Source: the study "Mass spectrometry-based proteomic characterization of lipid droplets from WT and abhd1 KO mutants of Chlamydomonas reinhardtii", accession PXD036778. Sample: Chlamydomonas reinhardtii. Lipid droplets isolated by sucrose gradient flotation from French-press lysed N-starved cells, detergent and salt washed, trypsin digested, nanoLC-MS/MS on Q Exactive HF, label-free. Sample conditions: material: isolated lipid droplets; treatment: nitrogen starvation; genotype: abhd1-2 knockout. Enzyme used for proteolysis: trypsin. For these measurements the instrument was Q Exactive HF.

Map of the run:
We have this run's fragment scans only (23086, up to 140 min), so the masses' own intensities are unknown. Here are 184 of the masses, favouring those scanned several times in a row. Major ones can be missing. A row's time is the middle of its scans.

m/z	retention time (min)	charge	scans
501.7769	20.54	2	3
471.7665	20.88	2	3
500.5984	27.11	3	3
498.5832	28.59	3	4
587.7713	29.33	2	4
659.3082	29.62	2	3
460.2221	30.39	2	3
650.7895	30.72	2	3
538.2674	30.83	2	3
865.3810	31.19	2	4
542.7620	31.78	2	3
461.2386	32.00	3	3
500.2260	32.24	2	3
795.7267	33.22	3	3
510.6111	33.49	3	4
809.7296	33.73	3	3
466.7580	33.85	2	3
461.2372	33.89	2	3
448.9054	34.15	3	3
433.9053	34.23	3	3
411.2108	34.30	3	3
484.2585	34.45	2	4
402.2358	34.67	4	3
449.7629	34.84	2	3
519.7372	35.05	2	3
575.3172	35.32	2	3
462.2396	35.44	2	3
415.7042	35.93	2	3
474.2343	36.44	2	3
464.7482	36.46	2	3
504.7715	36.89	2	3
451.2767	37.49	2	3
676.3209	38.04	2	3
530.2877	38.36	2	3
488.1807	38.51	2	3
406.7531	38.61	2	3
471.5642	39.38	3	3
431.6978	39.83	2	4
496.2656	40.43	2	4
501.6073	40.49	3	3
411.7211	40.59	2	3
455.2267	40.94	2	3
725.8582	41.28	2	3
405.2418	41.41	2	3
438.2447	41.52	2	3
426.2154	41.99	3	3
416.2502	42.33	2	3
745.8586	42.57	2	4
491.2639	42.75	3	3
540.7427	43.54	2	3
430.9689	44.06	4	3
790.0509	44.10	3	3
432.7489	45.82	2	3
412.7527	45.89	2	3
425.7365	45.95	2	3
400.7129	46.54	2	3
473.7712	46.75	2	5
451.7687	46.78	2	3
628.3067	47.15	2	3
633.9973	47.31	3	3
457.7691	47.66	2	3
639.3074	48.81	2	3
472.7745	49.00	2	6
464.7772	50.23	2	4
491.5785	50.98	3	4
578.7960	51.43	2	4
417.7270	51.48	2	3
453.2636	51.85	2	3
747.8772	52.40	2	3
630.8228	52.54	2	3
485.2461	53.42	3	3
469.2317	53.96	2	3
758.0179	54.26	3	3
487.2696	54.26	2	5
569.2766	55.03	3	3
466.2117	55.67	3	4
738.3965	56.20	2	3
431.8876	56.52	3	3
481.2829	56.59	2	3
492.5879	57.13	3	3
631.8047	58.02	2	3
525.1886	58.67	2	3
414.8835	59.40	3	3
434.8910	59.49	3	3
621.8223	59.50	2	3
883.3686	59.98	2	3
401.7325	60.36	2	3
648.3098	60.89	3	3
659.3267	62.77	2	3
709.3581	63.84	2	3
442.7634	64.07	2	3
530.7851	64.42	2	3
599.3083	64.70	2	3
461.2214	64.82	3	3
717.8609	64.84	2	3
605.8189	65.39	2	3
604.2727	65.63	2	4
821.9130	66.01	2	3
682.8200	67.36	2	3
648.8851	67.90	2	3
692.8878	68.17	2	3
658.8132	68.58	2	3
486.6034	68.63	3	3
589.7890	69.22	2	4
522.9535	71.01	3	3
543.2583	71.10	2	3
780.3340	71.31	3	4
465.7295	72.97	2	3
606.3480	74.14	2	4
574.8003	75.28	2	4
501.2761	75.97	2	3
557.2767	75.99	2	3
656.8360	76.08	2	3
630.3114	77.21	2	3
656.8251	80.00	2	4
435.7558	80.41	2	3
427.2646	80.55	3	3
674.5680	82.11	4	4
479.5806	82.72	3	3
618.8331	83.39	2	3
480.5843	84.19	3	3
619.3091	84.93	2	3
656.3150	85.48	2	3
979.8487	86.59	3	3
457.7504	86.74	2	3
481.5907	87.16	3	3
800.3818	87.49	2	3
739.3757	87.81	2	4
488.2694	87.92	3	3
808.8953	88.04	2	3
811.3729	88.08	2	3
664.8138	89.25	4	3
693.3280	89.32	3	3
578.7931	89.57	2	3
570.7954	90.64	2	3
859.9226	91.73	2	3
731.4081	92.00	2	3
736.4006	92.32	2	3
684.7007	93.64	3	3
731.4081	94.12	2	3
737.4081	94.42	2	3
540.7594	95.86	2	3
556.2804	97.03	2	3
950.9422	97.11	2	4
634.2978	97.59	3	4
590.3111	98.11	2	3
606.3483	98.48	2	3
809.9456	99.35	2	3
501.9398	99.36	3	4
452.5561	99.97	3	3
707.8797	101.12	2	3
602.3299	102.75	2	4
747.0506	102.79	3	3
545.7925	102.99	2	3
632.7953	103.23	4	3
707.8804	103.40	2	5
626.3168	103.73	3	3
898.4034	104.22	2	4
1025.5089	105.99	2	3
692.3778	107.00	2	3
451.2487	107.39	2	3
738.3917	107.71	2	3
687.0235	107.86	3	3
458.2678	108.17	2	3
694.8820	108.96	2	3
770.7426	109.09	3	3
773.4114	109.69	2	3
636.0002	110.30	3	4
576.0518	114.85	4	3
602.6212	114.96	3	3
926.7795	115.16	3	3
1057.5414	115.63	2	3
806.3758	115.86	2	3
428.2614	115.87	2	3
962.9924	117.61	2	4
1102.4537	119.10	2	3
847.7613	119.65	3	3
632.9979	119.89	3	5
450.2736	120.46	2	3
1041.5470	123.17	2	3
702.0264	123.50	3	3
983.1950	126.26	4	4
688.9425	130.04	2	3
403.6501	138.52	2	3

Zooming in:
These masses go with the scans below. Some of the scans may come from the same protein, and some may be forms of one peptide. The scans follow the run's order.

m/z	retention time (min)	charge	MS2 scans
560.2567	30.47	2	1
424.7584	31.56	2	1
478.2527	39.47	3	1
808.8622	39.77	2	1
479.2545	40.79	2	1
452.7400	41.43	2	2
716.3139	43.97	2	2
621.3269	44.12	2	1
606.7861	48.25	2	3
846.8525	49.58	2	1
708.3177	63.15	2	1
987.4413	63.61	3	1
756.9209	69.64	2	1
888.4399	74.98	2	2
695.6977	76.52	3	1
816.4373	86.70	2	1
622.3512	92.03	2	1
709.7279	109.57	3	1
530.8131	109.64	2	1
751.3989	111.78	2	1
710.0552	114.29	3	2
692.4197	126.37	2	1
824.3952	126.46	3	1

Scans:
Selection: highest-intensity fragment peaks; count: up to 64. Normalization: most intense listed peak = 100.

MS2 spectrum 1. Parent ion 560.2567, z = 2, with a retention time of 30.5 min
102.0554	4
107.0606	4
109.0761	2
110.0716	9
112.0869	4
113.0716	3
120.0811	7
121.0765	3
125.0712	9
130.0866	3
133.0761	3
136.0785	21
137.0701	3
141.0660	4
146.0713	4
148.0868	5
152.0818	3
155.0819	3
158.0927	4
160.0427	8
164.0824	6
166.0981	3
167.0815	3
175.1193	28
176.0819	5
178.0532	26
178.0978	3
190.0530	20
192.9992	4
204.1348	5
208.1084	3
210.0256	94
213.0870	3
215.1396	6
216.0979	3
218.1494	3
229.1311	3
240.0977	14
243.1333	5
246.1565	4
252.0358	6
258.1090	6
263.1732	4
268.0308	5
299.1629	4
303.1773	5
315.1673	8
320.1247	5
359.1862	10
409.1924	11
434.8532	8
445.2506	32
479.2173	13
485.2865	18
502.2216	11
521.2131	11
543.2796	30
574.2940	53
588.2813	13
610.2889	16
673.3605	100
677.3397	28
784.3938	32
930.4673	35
Fragment annotation:
- y(1) +R, 175.1193
- y(2) +A, 246.1565
- y(4) +AQ, 445.2506
- y(5) +E, 574.2940
- y(6) +V, 673.3605
- y(8) +EQ, 930.4673
- b(1) +(+42.01)-M(+15.99), 190.0530
- y(1)-NH3, 158.0927
- y(2)-NH3, 229.1311
- y(7)-NH3, 784.3938
- imm. E, 102.0554
- imm. R-NH3, 112.0869
Assignment: (+42.01)-M(+15.99)EQVEAQAR
Estimated confidence: 99%
Protein: Uncharacterized protein (CHLRE_12g537641v5, A0A2K3D5A5)

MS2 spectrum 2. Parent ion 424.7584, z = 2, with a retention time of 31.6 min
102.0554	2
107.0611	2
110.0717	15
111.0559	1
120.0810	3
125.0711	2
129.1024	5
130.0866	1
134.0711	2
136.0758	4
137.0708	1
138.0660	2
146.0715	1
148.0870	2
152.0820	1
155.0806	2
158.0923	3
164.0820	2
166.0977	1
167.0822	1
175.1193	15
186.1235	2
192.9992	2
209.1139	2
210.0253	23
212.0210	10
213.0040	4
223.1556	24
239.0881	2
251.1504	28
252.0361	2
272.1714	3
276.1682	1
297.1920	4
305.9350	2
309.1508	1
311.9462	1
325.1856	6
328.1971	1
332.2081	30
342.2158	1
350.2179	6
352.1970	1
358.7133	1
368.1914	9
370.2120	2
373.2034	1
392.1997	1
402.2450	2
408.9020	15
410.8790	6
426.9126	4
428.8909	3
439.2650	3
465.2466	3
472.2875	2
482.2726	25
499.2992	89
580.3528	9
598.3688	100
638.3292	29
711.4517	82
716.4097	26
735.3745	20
Fragment annotation:
- y(1) +R, 175.1193
- y(4) +GGL, 402.2450
- y(5) +P, 499.2992
- y(6) +V, 598.3688
- y(7) +L, 711.4517
- b(2) +HL, 251.1504
- b(3) +V, 350.2179
- y(1)-NH3, 158.0923
- y(3)-NH3, 328.1971
- y(5)-NH3, 482.2726
- b(3)-H2O, 332.2081
- a(2), 223.1556
- int(PG), 155.0806
- int(PGGL), 325.1856
- imm. H, 110.0717
Assignment: HLVPGGLR
Estimated confidence: 99%
Protein: Uncharacterized protein (CHLRE_15g640650v5, A0A2K3CWM5)

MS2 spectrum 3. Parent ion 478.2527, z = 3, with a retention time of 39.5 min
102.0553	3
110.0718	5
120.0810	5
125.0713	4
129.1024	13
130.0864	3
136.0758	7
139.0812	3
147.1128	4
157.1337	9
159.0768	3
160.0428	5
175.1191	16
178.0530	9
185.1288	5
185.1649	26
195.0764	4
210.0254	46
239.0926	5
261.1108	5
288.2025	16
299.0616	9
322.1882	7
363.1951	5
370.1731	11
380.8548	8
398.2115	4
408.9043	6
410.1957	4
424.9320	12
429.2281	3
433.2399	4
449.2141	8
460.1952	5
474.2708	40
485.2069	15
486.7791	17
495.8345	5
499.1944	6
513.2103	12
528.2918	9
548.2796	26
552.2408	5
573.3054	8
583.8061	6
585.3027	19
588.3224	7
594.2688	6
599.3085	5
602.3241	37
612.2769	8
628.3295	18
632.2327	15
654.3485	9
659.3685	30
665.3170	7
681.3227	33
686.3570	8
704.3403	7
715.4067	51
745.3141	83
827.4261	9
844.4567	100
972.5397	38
Fragment annotation:
- y(1) +R, 175.1191
- y(2) +I, 288.2025
- y(4) +GE, 474.2708
- y(5) +Q, 602.3241
- y(6) +L, 715.4067
- y(7) +E, 844.4567
- y(8) +K, 972.5397
- y(8)^2, 486.7791
- b(2) +LA, 185.1288
- y(5)-NH3, 585.3027
- y(7)-NH3, 827.4261
- b(6)-CH4SO, 654.3485
- a(2), 157.1337
- imm. E, 102.0553
Assignment: LAEM(+15.99)KELQGEIR
Estimated confidence: 99%
Protein: FAD/NAD(P)-binding domain-containing protein (CHLRE_12g555803v5, A0A2K3D749)

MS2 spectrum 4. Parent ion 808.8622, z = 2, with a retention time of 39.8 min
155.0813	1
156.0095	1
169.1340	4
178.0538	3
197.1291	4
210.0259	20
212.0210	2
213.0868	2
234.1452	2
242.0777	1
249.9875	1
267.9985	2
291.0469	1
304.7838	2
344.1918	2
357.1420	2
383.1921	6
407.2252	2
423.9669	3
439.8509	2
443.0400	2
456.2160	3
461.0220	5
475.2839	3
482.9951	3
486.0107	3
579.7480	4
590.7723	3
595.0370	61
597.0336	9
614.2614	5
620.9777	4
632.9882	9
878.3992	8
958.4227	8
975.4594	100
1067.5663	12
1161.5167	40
Fragment annotation:
- y(2) +SK, 234.1452
- y(4) +LQ, 475.2839
- y(7) +NC(+57.02)E, 878.3992
- y(8) +P, 975.4594
- y(10) +AD, 1161.5167
- b(4), 357.1420
- b(5) +V, 456.2160
- y(3)-H2O, 344.1918
- y(8)-NH3, 958.4227
- b(3)-H2O, 242.0777
- int(PV-CO), 169.1340
- int(PV), 197.1291
- int(DP), 213.0868
- int(DPVA), 383.1921
- int(PNC(+57.02)EL), 614.2614
Assignment: GSDPVADPNC(+57.02)ELQSK
Estimated confidence: 90%
Protein: P-type Ca(2+) transporter (CHLRE_05g242350v5, A0A2K3DSH1)

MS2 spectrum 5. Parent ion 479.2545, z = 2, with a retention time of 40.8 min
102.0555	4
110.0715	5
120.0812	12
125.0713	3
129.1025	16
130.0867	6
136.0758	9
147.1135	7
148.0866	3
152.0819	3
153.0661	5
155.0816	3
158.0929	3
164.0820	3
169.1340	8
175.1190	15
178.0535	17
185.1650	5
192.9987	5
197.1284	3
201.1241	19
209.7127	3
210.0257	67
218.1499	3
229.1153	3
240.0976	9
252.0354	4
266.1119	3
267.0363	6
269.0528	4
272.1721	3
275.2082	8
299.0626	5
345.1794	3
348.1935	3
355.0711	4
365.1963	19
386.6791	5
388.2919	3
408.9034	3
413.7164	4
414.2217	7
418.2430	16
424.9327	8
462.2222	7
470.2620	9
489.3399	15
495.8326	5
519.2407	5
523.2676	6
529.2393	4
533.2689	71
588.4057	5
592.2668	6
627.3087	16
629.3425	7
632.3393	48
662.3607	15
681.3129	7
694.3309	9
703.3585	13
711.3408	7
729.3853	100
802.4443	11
Fragment annotation:
- y(1) +R, 175.1190
- y(4) +SGV, 418.2430
- y(5) +D, 533.2689
- y(6) +V, 632.3393
- y(7) +P, 729.3853
- y(7)^2, 365.1963
- b(2) +DL, 229.1153
- b(6), 627.3087
- y(1)-NH3, 158.0929
- a(2), 201.1241
- int(PV-CO), 169.1340
- int(PV), 197.1284
Assignment: DLPVDSGVR
Estimated confidence: 99%
Protein: VWFA domain-containing protein (CHLRE_13g589450v5, A0A2K3D0Z6)

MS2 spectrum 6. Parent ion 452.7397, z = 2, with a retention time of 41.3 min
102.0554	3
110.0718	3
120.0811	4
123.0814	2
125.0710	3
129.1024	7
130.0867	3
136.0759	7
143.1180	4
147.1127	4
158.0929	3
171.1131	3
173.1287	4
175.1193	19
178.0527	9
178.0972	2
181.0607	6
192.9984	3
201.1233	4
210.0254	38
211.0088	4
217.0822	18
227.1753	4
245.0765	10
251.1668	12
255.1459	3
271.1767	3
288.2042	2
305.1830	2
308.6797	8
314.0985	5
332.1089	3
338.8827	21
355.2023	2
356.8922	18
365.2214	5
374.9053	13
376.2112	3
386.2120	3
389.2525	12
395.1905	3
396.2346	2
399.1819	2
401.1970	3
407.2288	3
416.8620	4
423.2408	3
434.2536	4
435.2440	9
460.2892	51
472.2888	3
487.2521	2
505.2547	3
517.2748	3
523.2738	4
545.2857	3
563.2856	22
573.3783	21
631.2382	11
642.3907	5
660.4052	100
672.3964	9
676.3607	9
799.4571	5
Fragment annotation:
- y(1) +R, 175.1193
- y(2) +I, 288.2042
- y(3) +T, 389.2525
- y(4) +A, 460.2892
- y(5) +L, 573.3783
- y(6) +S, 660.4052
- b(2) +DE, 245.0765
- b(3) +S, 332.1089
- y(1)-NH3, 158.0929
- y(2)-NH3, 271.1767
- y(6)-H2O, 642.3907
- b(3)-H2O, 314.0985
- a(2), 217.0822
- int(SL-CO), 173.1287
- int(SL), 201.1233
- imm. E, 102.0554
Assignment: DESLATIR
Estimated confidence: 99%
Protein: ER membrane protein complex subunit 1 (CHLRE_01g042550v5, A0A2K3E7I4)

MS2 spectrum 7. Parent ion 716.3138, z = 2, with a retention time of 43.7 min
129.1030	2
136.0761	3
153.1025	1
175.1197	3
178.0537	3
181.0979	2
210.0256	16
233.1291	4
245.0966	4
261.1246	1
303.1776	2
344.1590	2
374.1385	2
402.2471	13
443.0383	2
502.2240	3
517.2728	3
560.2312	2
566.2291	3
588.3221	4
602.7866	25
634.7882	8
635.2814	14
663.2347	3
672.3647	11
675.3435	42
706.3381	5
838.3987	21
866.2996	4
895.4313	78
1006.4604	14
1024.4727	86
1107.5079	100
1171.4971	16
Fragment annotation:
- y(1) +R, 175.1197
- y(3) +AG, 303.1776
- y(4) +V, 402.2471
- y(5) +D, 517.2728
- y(7) +SA, 675.3435
- y(8) +Y, 838.3987
- y(9) +G, 895.4313
- y(10) +E, 1024.4727
- y(11) +M(+15.99), 1171.4971
- y(12)^2 +P, 634.7882
- b(2) +YP, 261.1246
- y(10)-H2O, 1006.4604
- y(11)-CH4SO, 1107.5079
- y(12)-CH4SO^2, 602.7866
- b(3)-CH4SO, 344.1590
- a(2), 233.1291
- int(PM(+15.99)), 245.0966
- int(PM(+15.99)E), 374.1385
- imm. Y, 136.0761
Assignment: YPM(+15.99)EGYSADVAGR
Estimated confidence: 99%
Protein: Squalene monooxygenase (CHLRE_17g734644v5, A0A2K3CR99)

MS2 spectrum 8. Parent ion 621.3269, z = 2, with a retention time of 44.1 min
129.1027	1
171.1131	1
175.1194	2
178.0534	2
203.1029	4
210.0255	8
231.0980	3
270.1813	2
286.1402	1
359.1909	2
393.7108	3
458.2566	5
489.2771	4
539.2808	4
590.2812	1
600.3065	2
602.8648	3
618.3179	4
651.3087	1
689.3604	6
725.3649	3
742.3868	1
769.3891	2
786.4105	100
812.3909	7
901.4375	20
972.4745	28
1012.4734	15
Fragment annotation:
- y(1) +R, 175.1194
- y(5), 489.2771
- y(6) +E, 618.3179
- y(7) +A, 689.3604
- y(8) +P, 786.4105
- y(8)^2, 393.7108
- y(9) +D, 901.4375
- y(10) +A, 972.4745
- b(2) +LG, 171.1131
- b(3) +V, 270.1813
- y(6)-H2O, 600.3065
- y(8)-NH3, 769.3891
- int(VAD), 286.1402
Assignment: LGVADPAETAAAR
Estimated confidence: 99%
Protein: P-type Ca(2+) transporter (CHLRE_05g242350v5, A0A2K3DSH1)
Likely co-fragmented peptide: TEAESWYQTK, 2+, precursor 621.78. Ions: b(2) 231.0980, y(4) 539.2808, y(5) 725.3649, y(6) 812.3909, y(8) 1012.4734

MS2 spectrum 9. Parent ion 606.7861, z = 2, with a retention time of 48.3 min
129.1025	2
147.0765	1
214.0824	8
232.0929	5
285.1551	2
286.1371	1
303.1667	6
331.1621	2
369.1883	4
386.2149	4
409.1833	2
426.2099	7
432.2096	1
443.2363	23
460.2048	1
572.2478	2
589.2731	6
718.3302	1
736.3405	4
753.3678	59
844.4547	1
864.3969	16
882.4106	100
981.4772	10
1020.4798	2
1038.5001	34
Fragment annotation:
- y(3) +PNR, 386.2149
- y(4) +G, 443.2363
- y(6) +FY, 753.3678
- y(7) +E, 882.4106
- y(8) +V, 981.4772
- y(9) +G, 1038.5001
- b(3) +SSG, 232.0929
- b(4) +V, 331.1621
- b(5) +E, 460.2048
- y(3)-NH3, 369.1883
- y(4)-NH3, 426.2099
- y(6)-NH3, 736.3405
- y(7)-H2O, 864.3969
- b(3)-H2O, 214.0824
- a(2), 147.0765
- a(4), 303.1667
- a(5), 432.2096
Assignment: SSGVEFYGPNR
Estimated confidence: 99%
Protein: Chlorophyll a-b binding protein of LHCII type I, chloroplastic (cabII-1, P14273)

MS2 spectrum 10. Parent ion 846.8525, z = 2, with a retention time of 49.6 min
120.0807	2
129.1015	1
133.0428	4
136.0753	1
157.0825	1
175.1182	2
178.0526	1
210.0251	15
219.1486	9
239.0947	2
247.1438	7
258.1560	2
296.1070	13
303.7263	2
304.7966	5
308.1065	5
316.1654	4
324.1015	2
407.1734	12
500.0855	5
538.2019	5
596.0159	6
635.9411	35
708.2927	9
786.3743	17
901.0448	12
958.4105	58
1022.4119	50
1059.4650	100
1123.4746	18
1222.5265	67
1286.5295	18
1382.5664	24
Fragment annotation:
- y(1) +R, 175.1182
- y(5), 708.2927
- y(9), 1022.4119
- y(10) +T, 1123.4746
- y(11) +Y, 1286.5295
- b(2) +VF, 247.1438
- b(3) +C(+57.02), 407.1734
- y(2)-CH4SO, 258.1560
- y(7)-CH4SO, 786.3743
- y(10)-CH4SO, 1059.4650
- y(11)-CH4SO, 1222.5265
- y(12)-CH4SO, 1382.5664
- a(2), 219.1486
- imm. F, 120.0807
- imm. C(cam), 133.0428
- imm. Y, 136.0753
Assignment: VFC(+57.02)YTGDAAQEEM(+15.99)R
Estimated confidence: 90%
Protein: Squalene monooxygenase (CHLRE_17g734644v5, A0A2K3CR99)

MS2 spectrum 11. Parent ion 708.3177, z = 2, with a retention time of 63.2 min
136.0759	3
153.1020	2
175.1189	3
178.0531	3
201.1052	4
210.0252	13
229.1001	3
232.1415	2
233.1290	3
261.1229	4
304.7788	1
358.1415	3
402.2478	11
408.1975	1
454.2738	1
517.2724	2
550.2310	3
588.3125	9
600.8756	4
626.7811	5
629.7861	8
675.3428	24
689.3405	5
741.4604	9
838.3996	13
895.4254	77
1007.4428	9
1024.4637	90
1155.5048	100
Relative to scan 7, the neutral mass is about 15.99 Da lighter. Shared peaks include scan 7's b(2), y(1), y(4), y(5), y(7), y(8), y(9) and y(10). Moved by the same mass, divided by the ion's charge: scan 7's y(11) to 1155.5048, y(12)^2 to 626.7811.
Fragment annotation:
- y(1) +R, 175.1189
- y(2) +G, 232.1415
- y(4) +VA, 402.2478
- y(5) +D, 517.2724
- y(6) +A, 588.3125
- y(7) +S, 675.3428
- y(8) +Y, 838.3996
- y(9) +G, 895.4254
- y(10) +E, 1024.4637
- y(11) +M, 1155.5048
- y(12)^2 +P, 626.7811
- b(2) +YP, 261.1229
- y(10)-NH3, 1007.4428
- a(2), 233.1290
- int(PM-CO), 201.1052
- int(PM), 229.1001
- int(PME), 358.1415
- imm. Y, 136.0759
Assignment: YPMEGYSADVAGR
Estimated confidence: 99%
Protein: Squalene monooxygenase (CHLRE_17g734644v5, A0A2K3CR99)

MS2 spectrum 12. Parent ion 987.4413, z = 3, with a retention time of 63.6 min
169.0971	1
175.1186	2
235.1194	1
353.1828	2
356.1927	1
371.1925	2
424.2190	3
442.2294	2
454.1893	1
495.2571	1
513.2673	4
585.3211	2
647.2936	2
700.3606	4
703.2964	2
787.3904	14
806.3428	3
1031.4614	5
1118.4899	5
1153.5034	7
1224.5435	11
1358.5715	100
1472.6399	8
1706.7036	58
Fragment annotation:
- y(1) +R, 175.1186
- y(6), 700.3606
- y(7) +S, 787.3904
- y(9) +ED, 1031.4614
- y(12) +PDD, 1358.5715
- y(15) +PHN, 1706.7036
- y(21)^2, 1153.5034
- y(23)^2 +AA, 1224.5435
- b(2) +AP, 169.0971
- b(4) +TT, 371.1925
- b(5) +A, 442.2294
- b(6) +A, 513.2673
- b(4)-H2O, 353.1828
- b(5)-H2O, 424.2190
- b(6)-H2O, 495.2571
- int(PH), 235.1194
Assignment: APTTAAAAAAAEEQPHNPDDEDSPEALDR
Estimated confidence: 90%
Protein: Urea active transporter (CHLRE_17g703800v5, A0A2K3CP57)

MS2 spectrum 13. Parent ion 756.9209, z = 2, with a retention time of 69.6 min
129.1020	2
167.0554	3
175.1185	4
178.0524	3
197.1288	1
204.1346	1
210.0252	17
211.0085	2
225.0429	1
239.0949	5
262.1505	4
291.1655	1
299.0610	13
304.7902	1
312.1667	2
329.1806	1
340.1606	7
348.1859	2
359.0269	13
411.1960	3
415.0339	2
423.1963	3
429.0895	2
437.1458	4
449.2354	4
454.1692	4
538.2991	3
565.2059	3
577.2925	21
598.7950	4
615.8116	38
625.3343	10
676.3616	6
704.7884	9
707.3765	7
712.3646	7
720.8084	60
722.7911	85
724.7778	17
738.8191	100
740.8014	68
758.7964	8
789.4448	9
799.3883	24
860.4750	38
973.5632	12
Fragment annotation:
- y(2) +GK, 204.1346
- y(3) +S, 291.1655
- y(4) +G, 348.1859
- y(5) +T, 449.2354
- y(7) +GA, 577.2925
- y(8) +V, 676.3616
- y(9) +L, 789.4448
- y(10) +A, 860.4750
- y(11) +I, 973.5632
- y(16)^2, 707.3765
- b(2) +VP, 197.1288
- y(1)-H2O, 129.1020
Assignment: VPGGQTIALVGATGSGK
Estimated confidence: 99%
Protein: ATP-binding cassette half-transporter cadmium sensitive 1 (Cds1, Q6VTH1)

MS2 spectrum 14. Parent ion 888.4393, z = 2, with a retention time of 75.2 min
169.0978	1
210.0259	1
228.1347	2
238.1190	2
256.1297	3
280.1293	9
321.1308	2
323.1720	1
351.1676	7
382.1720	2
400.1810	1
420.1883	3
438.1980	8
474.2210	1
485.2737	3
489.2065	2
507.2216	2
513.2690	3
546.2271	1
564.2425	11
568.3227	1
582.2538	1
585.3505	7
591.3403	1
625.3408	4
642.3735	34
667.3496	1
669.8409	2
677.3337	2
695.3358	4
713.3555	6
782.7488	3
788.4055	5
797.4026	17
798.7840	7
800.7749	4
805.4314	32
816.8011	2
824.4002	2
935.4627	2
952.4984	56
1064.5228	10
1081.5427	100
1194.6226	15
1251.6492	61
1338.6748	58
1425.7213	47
Fragment annotation:
- y(5), 585.3505
- y(6) +G, 642.3735
- y(7) +Y, 805.4314
- y(8) +F, 952.4984
- y(9) +E, 1081.5427
- y(10) +I, 1194.6226
- y(11) +G, 1251.6492
- y(12) +S, 1338.6748
- y(12)^2, 669.8409
- y(13) +S, 1425.7213
- y(13)^2, 713.3555
- y(15)^2 +PA, 797.4026
- b(3) +(-17.03)-QAP, 280.1293
- b(4) +A, 351.1676
- b(5) +S, 438.1980
- b(7) +SG, 582.2538
- b(8) +I, 695.3358
- y(5)-NH3, 568.3227
- y(6)-NH3, 625.3408
- y(7)-NH3, 788.4055
- y(8)-NH3, 935.4627
- y(9)-NH3, 1064.5228
- y(16)-NH3^2, 824.4002
- b(5)-H2O, 420.1883
- b(6)-H2O, 507.2216
- b(7)-H2O, 564.2425
- b(8)-H2O, 677.3337
- a(4), 323.1720
- int(AP), 169.0978
- int(PAS-H2O), 238.1190
- int(PAS), 256.1297
- int(PASSG), 400.1810
- int(PASSGI), 513.2690
Assignment: (-17.03)-QAPASSGIEFYGPNRAK
Estimated confidence: 99%
Protein: a variant or close relative of Chlorophyll a-b binding protein of LHCII type I, chloroplastic (cabII-1, P14273)

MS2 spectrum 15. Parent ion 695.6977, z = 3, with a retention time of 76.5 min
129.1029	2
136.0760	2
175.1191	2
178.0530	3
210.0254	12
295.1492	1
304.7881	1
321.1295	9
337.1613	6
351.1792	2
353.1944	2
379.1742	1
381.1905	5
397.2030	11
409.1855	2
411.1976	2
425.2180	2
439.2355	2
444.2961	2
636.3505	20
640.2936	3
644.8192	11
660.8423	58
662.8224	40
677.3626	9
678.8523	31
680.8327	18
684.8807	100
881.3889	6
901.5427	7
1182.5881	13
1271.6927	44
Fragment annotation:
- y(1) +R, 175.1191
- y(4) +AVV, 444.2961
- y(8), 901.5427
- y(12), 1271.6927
- y(12)^2, 636.3505
- y(13)^2 +P, 684.8807
Assignment: SDGTTLAAPPSADTVKEAVVR
Estimated confidence: 85%
Protein: VWFA domain-containing protein (CHLRE_13g589450v5, A0A2K3D0Z6)

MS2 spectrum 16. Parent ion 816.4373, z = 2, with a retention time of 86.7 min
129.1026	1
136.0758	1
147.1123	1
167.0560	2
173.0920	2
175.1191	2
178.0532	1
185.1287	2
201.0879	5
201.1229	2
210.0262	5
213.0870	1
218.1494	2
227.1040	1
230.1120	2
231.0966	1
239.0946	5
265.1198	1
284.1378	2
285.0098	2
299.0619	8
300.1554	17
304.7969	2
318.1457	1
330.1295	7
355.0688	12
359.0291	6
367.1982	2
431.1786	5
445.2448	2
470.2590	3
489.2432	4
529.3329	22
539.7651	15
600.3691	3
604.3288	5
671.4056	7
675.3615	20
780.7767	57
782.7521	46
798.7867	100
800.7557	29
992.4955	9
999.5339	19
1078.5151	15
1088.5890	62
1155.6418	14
Fragment annotation:
- y(1) +K, 147.1123
- y(2) +A, 218.1494
- y(6), 604.3288
- y(7) +A, 675.3615
- y(10) +M(+15.99)GI, 992.4955
- b(2) +LA, 185.1287
- b(3) +D, 300.1554
- b(5) +IG, 470.2590
- y(1)-H2O, 129.1026
- y(2)-NH3, 201.1229
Assignment: LADIGVAM(+15.99)GIAGTEVAK
Estimated confidence: 90%
Protein: P-type Ca(2+) transporter (CHLRE_05g242350v5, A0A2K3DSH1)

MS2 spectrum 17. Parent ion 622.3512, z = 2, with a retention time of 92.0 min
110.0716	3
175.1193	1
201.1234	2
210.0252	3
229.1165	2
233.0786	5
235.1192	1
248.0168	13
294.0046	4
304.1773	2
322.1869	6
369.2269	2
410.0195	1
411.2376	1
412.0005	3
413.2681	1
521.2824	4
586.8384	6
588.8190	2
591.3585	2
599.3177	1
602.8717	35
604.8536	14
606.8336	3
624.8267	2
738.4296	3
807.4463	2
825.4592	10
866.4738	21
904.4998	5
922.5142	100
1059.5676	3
Fragment annotation:
- y(1) +R, 175.1193
- y(5), 591.3585
- y(6) +F, 738.4296
- y(7) +S, 825.4592
- y(8) +P, 922.5142
- y(9) +H, 1059.5676
- b(3) +IAH, 322.1869
- y(7)-H2O, 807.4463
- y(8)-H2O, 904.4998
- y(9)-H2O^2, 521.2824
- b(3)-H2O, 304.1773
- int(HP), 235.1192
- imm. H, 110.0716
Assignment: IAHPSFFVGLR
Estimated confidence: 99%
Protein: Squalene monooxygenase (CHLRE_17g734644v5, A0A2K3CR99)

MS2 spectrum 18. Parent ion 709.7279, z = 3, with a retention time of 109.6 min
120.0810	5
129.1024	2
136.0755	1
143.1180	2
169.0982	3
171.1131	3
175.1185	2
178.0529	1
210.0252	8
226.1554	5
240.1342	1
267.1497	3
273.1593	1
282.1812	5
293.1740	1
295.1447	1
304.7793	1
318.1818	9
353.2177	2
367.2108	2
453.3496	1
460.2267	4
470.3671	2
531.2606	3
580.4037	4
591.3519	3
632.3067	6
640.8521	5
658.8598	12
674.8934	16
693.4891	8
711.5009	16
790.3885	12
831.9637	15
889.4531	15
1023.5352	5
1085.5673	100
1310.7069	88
Fragment annotation:
- y(1) +R, 175.1185
- y(5), 460.2267
- y(6) +A, 531.2606
- y(7) +T, 632.3067
- y(9) +SA, 790.3885
- y(10) +V, 889.4531
- y(12) +PV, 1085.5673
- y(14) +PK, 1310.7069
- y(18)^2, 831.9637
- b(2) +AV, 171.1131
- b(3) +F, 318.1818
- a(2), 143.1180
- int(PA), 169.0982
- int(PK), 226.1554
- int(FF-CO), 267.1497
- int(PAL), 282.1812
- int(FF), 295.1447
- int(PALA), 353.2177
- imm. F, 120.0810
Assignment: AVFFPALAPKPVVSATAGNGGR
Estimated confidence: 99%
Protein: Squalene monooxygenase (CHLRE_17g734644v5, A0A2K3CR99)

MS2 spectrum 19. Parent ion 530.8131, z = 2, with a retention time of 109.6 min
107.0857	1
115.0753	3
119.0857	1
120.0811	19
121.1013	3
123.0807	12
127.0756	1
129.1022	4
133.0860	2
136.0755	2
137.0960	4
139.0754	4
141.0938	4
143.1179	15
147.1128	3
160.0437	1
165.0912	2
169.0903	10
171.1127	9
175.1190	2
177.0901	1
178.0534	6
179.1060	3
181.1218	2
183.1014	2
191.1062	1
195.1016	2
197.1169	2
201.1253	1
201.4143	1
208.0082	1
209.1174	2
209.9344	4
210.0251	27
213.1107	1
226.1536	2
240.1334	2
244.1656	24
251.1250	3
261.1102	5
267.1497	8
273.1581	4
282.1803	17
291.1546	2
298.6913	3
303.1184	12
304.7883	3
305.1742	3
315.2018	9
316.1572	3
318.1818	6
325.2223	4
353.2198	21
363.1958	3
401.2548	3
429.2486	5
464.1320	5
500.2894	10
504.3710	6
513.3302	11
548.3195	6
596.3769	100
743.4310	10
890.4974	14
Against scan 18, the neutral mass is about 1066.55 Da lighter. Shared peaks include that scan's b(2) and b(3). Shifted by that mass, divided by the ion's charge: that scan's y(18)^2 to 298.6913 (y(6)^2 here).
Fragment annotation:
- y(1) +K, 147.1128
- y(2) +P, 244.1656
- y(3) +A, 315.2018
- y(6) +PAL, 596.3769
- y(6)^2, 298.6913
- b(2) +AV, 171.1127
- b(3) +F, 318.1818
- y(1)-H2O, 129.1022
- y(2)-H2O, 226.1536
- a(2), 143.1179
- int(PAL), 282.1803
- int(PALA), 353.2198
- int(FPAL), 429.2486
- imm. F, 120.0811
Assignment: AVFFPALAPK
Estimated confidence: 99%
Protein: Squalene monooxygenase (CHLRE_17g734644v5, A0A2K3CR99)

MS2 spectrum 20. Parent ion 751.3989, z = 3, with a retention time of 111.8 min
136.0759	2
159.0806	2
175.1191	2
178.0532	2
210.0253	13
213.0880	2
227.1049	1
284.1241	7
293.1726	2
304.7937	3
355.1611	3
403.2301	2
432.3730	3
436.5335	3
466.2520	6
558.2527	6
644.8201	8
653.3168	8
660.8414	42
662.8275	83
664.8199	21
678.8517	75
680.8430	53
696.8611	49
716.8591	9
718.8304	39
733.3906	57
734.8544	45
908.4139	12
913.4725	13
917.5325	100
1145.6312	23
Fragment annotation:
- y(1) +R, 175.1191
- y(4) +PHG, 466.2520
- y(8), 917.5325
- b(2) +DP, 213.0880
- b(3) +A, 284.1241
- b(4) +A, 355.1611
- b(10), 908.4139
Assignment: DPAAPEAAANVVEVPLQLPHGR as its M+1 isotope
Estimated confidence: 90%
Protein: VWFA domain-containing protein (CHLRE_13g589450v5, A0A2K3D0Z6)

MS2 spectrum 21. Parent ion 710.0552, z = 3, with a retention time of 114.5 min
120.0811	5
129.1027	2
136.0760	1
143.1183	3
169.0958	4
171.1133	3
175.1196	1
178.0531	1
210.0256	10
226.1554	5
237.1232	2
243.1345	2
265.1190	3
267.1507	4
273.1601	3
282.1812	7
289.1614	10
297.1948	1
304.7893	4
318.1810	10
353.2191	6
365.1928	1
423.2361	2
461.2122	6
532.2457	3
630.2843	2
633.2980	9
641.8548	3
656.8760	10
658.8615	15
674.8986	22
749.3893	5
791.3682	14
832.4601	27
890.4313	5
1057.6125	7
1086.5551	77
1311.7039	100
Against scan 18, the neutral mass is about 0.98 Da heavier. Shared peaks include scan 18's b(2), b(3) and y(1). Shifted by that mass: scan 18's y(5) to 461.2122, y(6) to 532.2457, y(7) to 633.2980, y(9) to 791.3682, y(10) to 890.4313.
Fragment annotation:
- y(1) +R, 175.1196
- y(3) +GG, 289.1614
- y(5) +GN(+0.98), 461.2122
- y(6) +A, 532.2457
- y(7) +T, 633.2980
- y(9) +SA, 791.3682
- y(10) +V, 890.4313
- y(12) +PV, 1086.5551
- y(14) +PK, 1311.7039
- y(18)^2, 832.4601
- b(2) +AV, 171.1133
- b(3) +F, 318.1810
- a(2), 143.1183
- int(PA), 169.0958
- int(PK), 226.1554
- int(PAL), 282.1812
- int(APK), 297.1948
- int(PALA), 353.2191
- imm. F, 120.0811
Assignment: AVFFPALAPKPVVSATAGN(+0.98)GGR
Estimated confidence: 98%
Protein: Squalene monooxygenase (CHLRE_17g734644v5, A0A2K3CR99)

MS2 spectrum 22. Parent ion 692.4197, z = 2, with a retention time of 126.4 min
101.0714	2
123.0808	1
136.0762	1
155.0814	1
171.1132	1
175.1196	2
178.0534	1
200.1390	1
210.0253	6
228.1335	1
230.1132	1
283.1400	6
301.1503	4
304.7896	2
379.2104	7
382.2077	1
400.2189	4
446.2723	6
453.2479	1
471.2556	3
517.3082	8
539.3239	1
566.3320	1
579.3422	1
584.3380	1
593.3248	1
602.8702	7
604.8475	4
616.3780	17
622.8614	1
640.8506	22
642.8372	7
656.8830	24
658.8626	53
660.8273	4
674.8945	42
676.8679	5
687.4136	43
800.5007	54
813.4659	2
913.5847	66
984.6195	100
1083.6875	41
Fragment annotation:
- y(1) +R, 175.1196
- y(4) +SLA, 446.2723
- y(5) +A, 517.3082
- y(6) +V, 616.3780
- y(7) +A, 687.4136
- y(8) +L, 800.5007
- y(9) +L, 913.5847
- y(10) +A, 984.6195
- y(11) +V, 1083.6875
- b(3) +ATQ, 301.1503
- b(4) +V, 400.2189
- b(5) +A, 471.2556
- b(6) +L, 584.3380
- b(2)-H2O, 155.0814
- b(3)-H2O, 283.1400
- b(4)-H2O, 382.2077
- b(5)-H2O, 453.2479
- b(6)-H2O, 566.3320
- int(VA), 171.1132
- int(QV-CO), 200.1390
- int(QV), 228.1335
- int(TQ), 230.1132
- imm. Q, 101.0714
Assignment: ATQVALLAVASLAR
Estimated confidence: 99%
Protein: Uncharacterized protein (CHLRE_15g640650v5, A0A2K3CWM5)

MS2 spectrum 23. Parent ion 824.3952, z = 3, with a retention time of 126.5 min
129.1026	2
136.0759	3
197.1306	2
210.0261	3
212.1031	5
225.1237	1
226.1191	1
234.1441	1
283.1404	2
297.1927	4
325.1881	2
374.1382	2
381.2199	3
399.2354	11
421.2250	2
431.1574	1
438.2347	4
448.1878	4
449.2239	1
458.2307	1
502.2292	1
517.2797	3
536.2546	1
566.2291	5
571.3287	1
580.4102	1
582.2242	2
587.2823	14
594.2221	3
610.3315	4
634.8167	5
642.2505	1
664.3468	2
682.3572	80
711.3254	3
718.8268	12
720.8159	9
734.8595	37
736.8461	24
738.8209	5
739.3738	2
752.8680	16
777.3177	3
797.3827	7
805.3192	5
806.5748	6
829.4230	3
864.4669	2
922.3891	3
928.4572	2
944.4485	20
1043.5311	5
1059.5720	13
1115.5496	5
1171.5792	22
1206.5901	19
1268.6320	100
Fragment annotation:
- y(2) +SK, 234.1441
- y(4) +GF, 438.2347
- y(6) +PF, 682.3572
- y(7) +D, 797.3827
- y(8) +F, 944.4485
- y(11) +GGI, 1171.5792
- y(12) +P, 1268.6320
- y(12)^2, 634.8167
- b(4), 399.2354
- b(6) +PN, 610.3315
- y(1)-H2O, 129.1026
- y(6)-H2O, 664.3468
- b(3)-NH3, 283.1404
- int(VP), 197.1306
- int(PN), 212.1031
- int(PGGI), 325.1881
- int(PEM(+15.99)), 374.1382
- int(PEM(+15.99)G), 431.1574
- int(PFGFS), 536.2546
- int(PGGIFD), 587.2823
- int(PEM(+15.99)GY), 594.2221
- imm. Y, 136.0759
Assignment: GNKVPNPEM(+15.99)GYPGGIFDPFGFSK
Estimated confidence: 90%
Protein: Chlorophyll a-b binding protein, chloroplastic (LhcI-3, Q75VY8)

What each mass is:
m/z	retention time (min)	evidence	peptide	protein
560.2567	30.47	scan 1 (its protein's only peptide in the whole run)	(+42.01)-M(+15.99)EQVEAQAR	Uncharacterized protein (A0A2K3D5A5) (rests on one peptide)
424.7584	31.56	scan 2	HLVPGGLR	Uncharacterized protein (A0A2K3CWM5)
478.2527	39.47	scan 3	LAEM(+15.99)KELQGEIR	FAD/NAD(P)-binding domain-containing protein (A0A2K3D749)
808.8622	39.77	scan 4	GSDPVADPNC(+57.02)ELQSK	P-type Ca(2+) transporter (A0A2K3DSH1)
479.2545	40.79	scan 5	DLPVDSGVR	VWFA domain-containing protein (A0A2K3D0Z6)
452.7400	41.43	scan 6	DESLATIR	ER membrane protein complex subunit 1 (A0A2K3E7I4)
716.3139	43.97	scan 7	YPM(+15.99)EGYSADVAGR	Squalene monooxygenase (A0A2K3CR99)
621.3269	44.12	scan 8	LGVADPAETAAAR	P-type Ca(2+) transporter (A0A2K3DSH1)
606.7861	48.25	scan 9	SSGVEFYGPNR	cabII-1
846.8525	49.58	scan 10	VFC(+57.02)YTGDAAQEEM(+15.99)R	Squalene monooxygenase (A0A2K3CR99)
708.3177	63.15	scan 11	YPMEGYSADVAGR	Squalene monooxygenase (A0A2K3CR99)
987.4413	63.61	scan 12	APTTAAAAAAAEEQPHNPDDEDSPEALDR	Urea active transporter (A0A2K3CP57)
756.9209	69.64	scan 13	VPGGQTIALVGATGSGK	Cds1
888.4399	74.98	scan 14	(-17.03)-QAPASSGIEFYGPNRAK	a variant or close relative of cabII-1
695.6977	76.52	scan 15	SDGTTLAAPPSADTVKEAVVR	VWFA domain-containing protein (A0A2K3D0Z6)
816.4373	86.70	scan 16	LADIGVAM(+15.99)GIAGTEVAK	P-type Ca(2+) transporter (A0A2K3DSH1)
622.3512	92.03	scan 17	IAHPSFFVGLR	Squalene monooxygenase (A0A2K3CR99)
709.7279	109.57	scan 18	AVFFPALAPKPVVSATAGNGGR	Squalene monooxygenase (A0A2K3CR99)
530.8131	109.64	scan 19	AVFFPALAPK	Squalene monooxygenase (A0A2K3CR99)
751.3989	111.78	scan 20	DPAAPEAAANVVEVPLQLPHGR as its M+1 isotope	VWFA domain-containing protein (A0A2K3D0Z6)
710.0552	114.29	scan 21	AVFFPALAPKPVVSATAGN(+0.98)GGR	Squalene monooxygenase (A0A2K3CR99)
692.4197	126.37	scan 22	ATQVALLAVASLAR	Uncharacterized protein (A0A2K3CWM5)
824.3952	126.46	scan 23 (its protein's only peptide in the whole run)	GNKVPNPEM(+15.99)GYPGGIFDPFGFSK	LhcI-3 (rests on one peptide)

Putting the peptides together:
- Scans 2 and 22: 2 peptides of Uncharacterized protein (CHLRE_15g640650v5, A0A2K3CWM5). These scans cover residues 111-132 of its 377 residues.
- Scans 4, 8 and 16: 3 peptides of P-type Ca(2+) transporter (CHLRE_05g242350v5, A0A2K3DSH1). These scans cover residues 195-209, 461-473 and 739-755 of its 1064 residues.
- Scans 5, 15 and 20: 3 peptides of VWFA domain-containing protein (CHLRE_13g589450v5, A0A2K3D0Z6). These scans cover residues 344-352, 608-628 and 650-671 of its 1042 residues.
- Scans 7, 10, 11, 17, 18, 19 and 21: 5 peptides of Squalene monooxygenase (CHLRE_17g734644v5, A0A2K3CR99). These scans cover residues 116-128, 220-230, 397-410 and 491-512 of its 523 residues.
- Scans 9 and 14: 2 peptides of Chlorophyll a-b binding protein of LHCII type I, chloroplastic (cabII-1, P14273) or of its close relatives.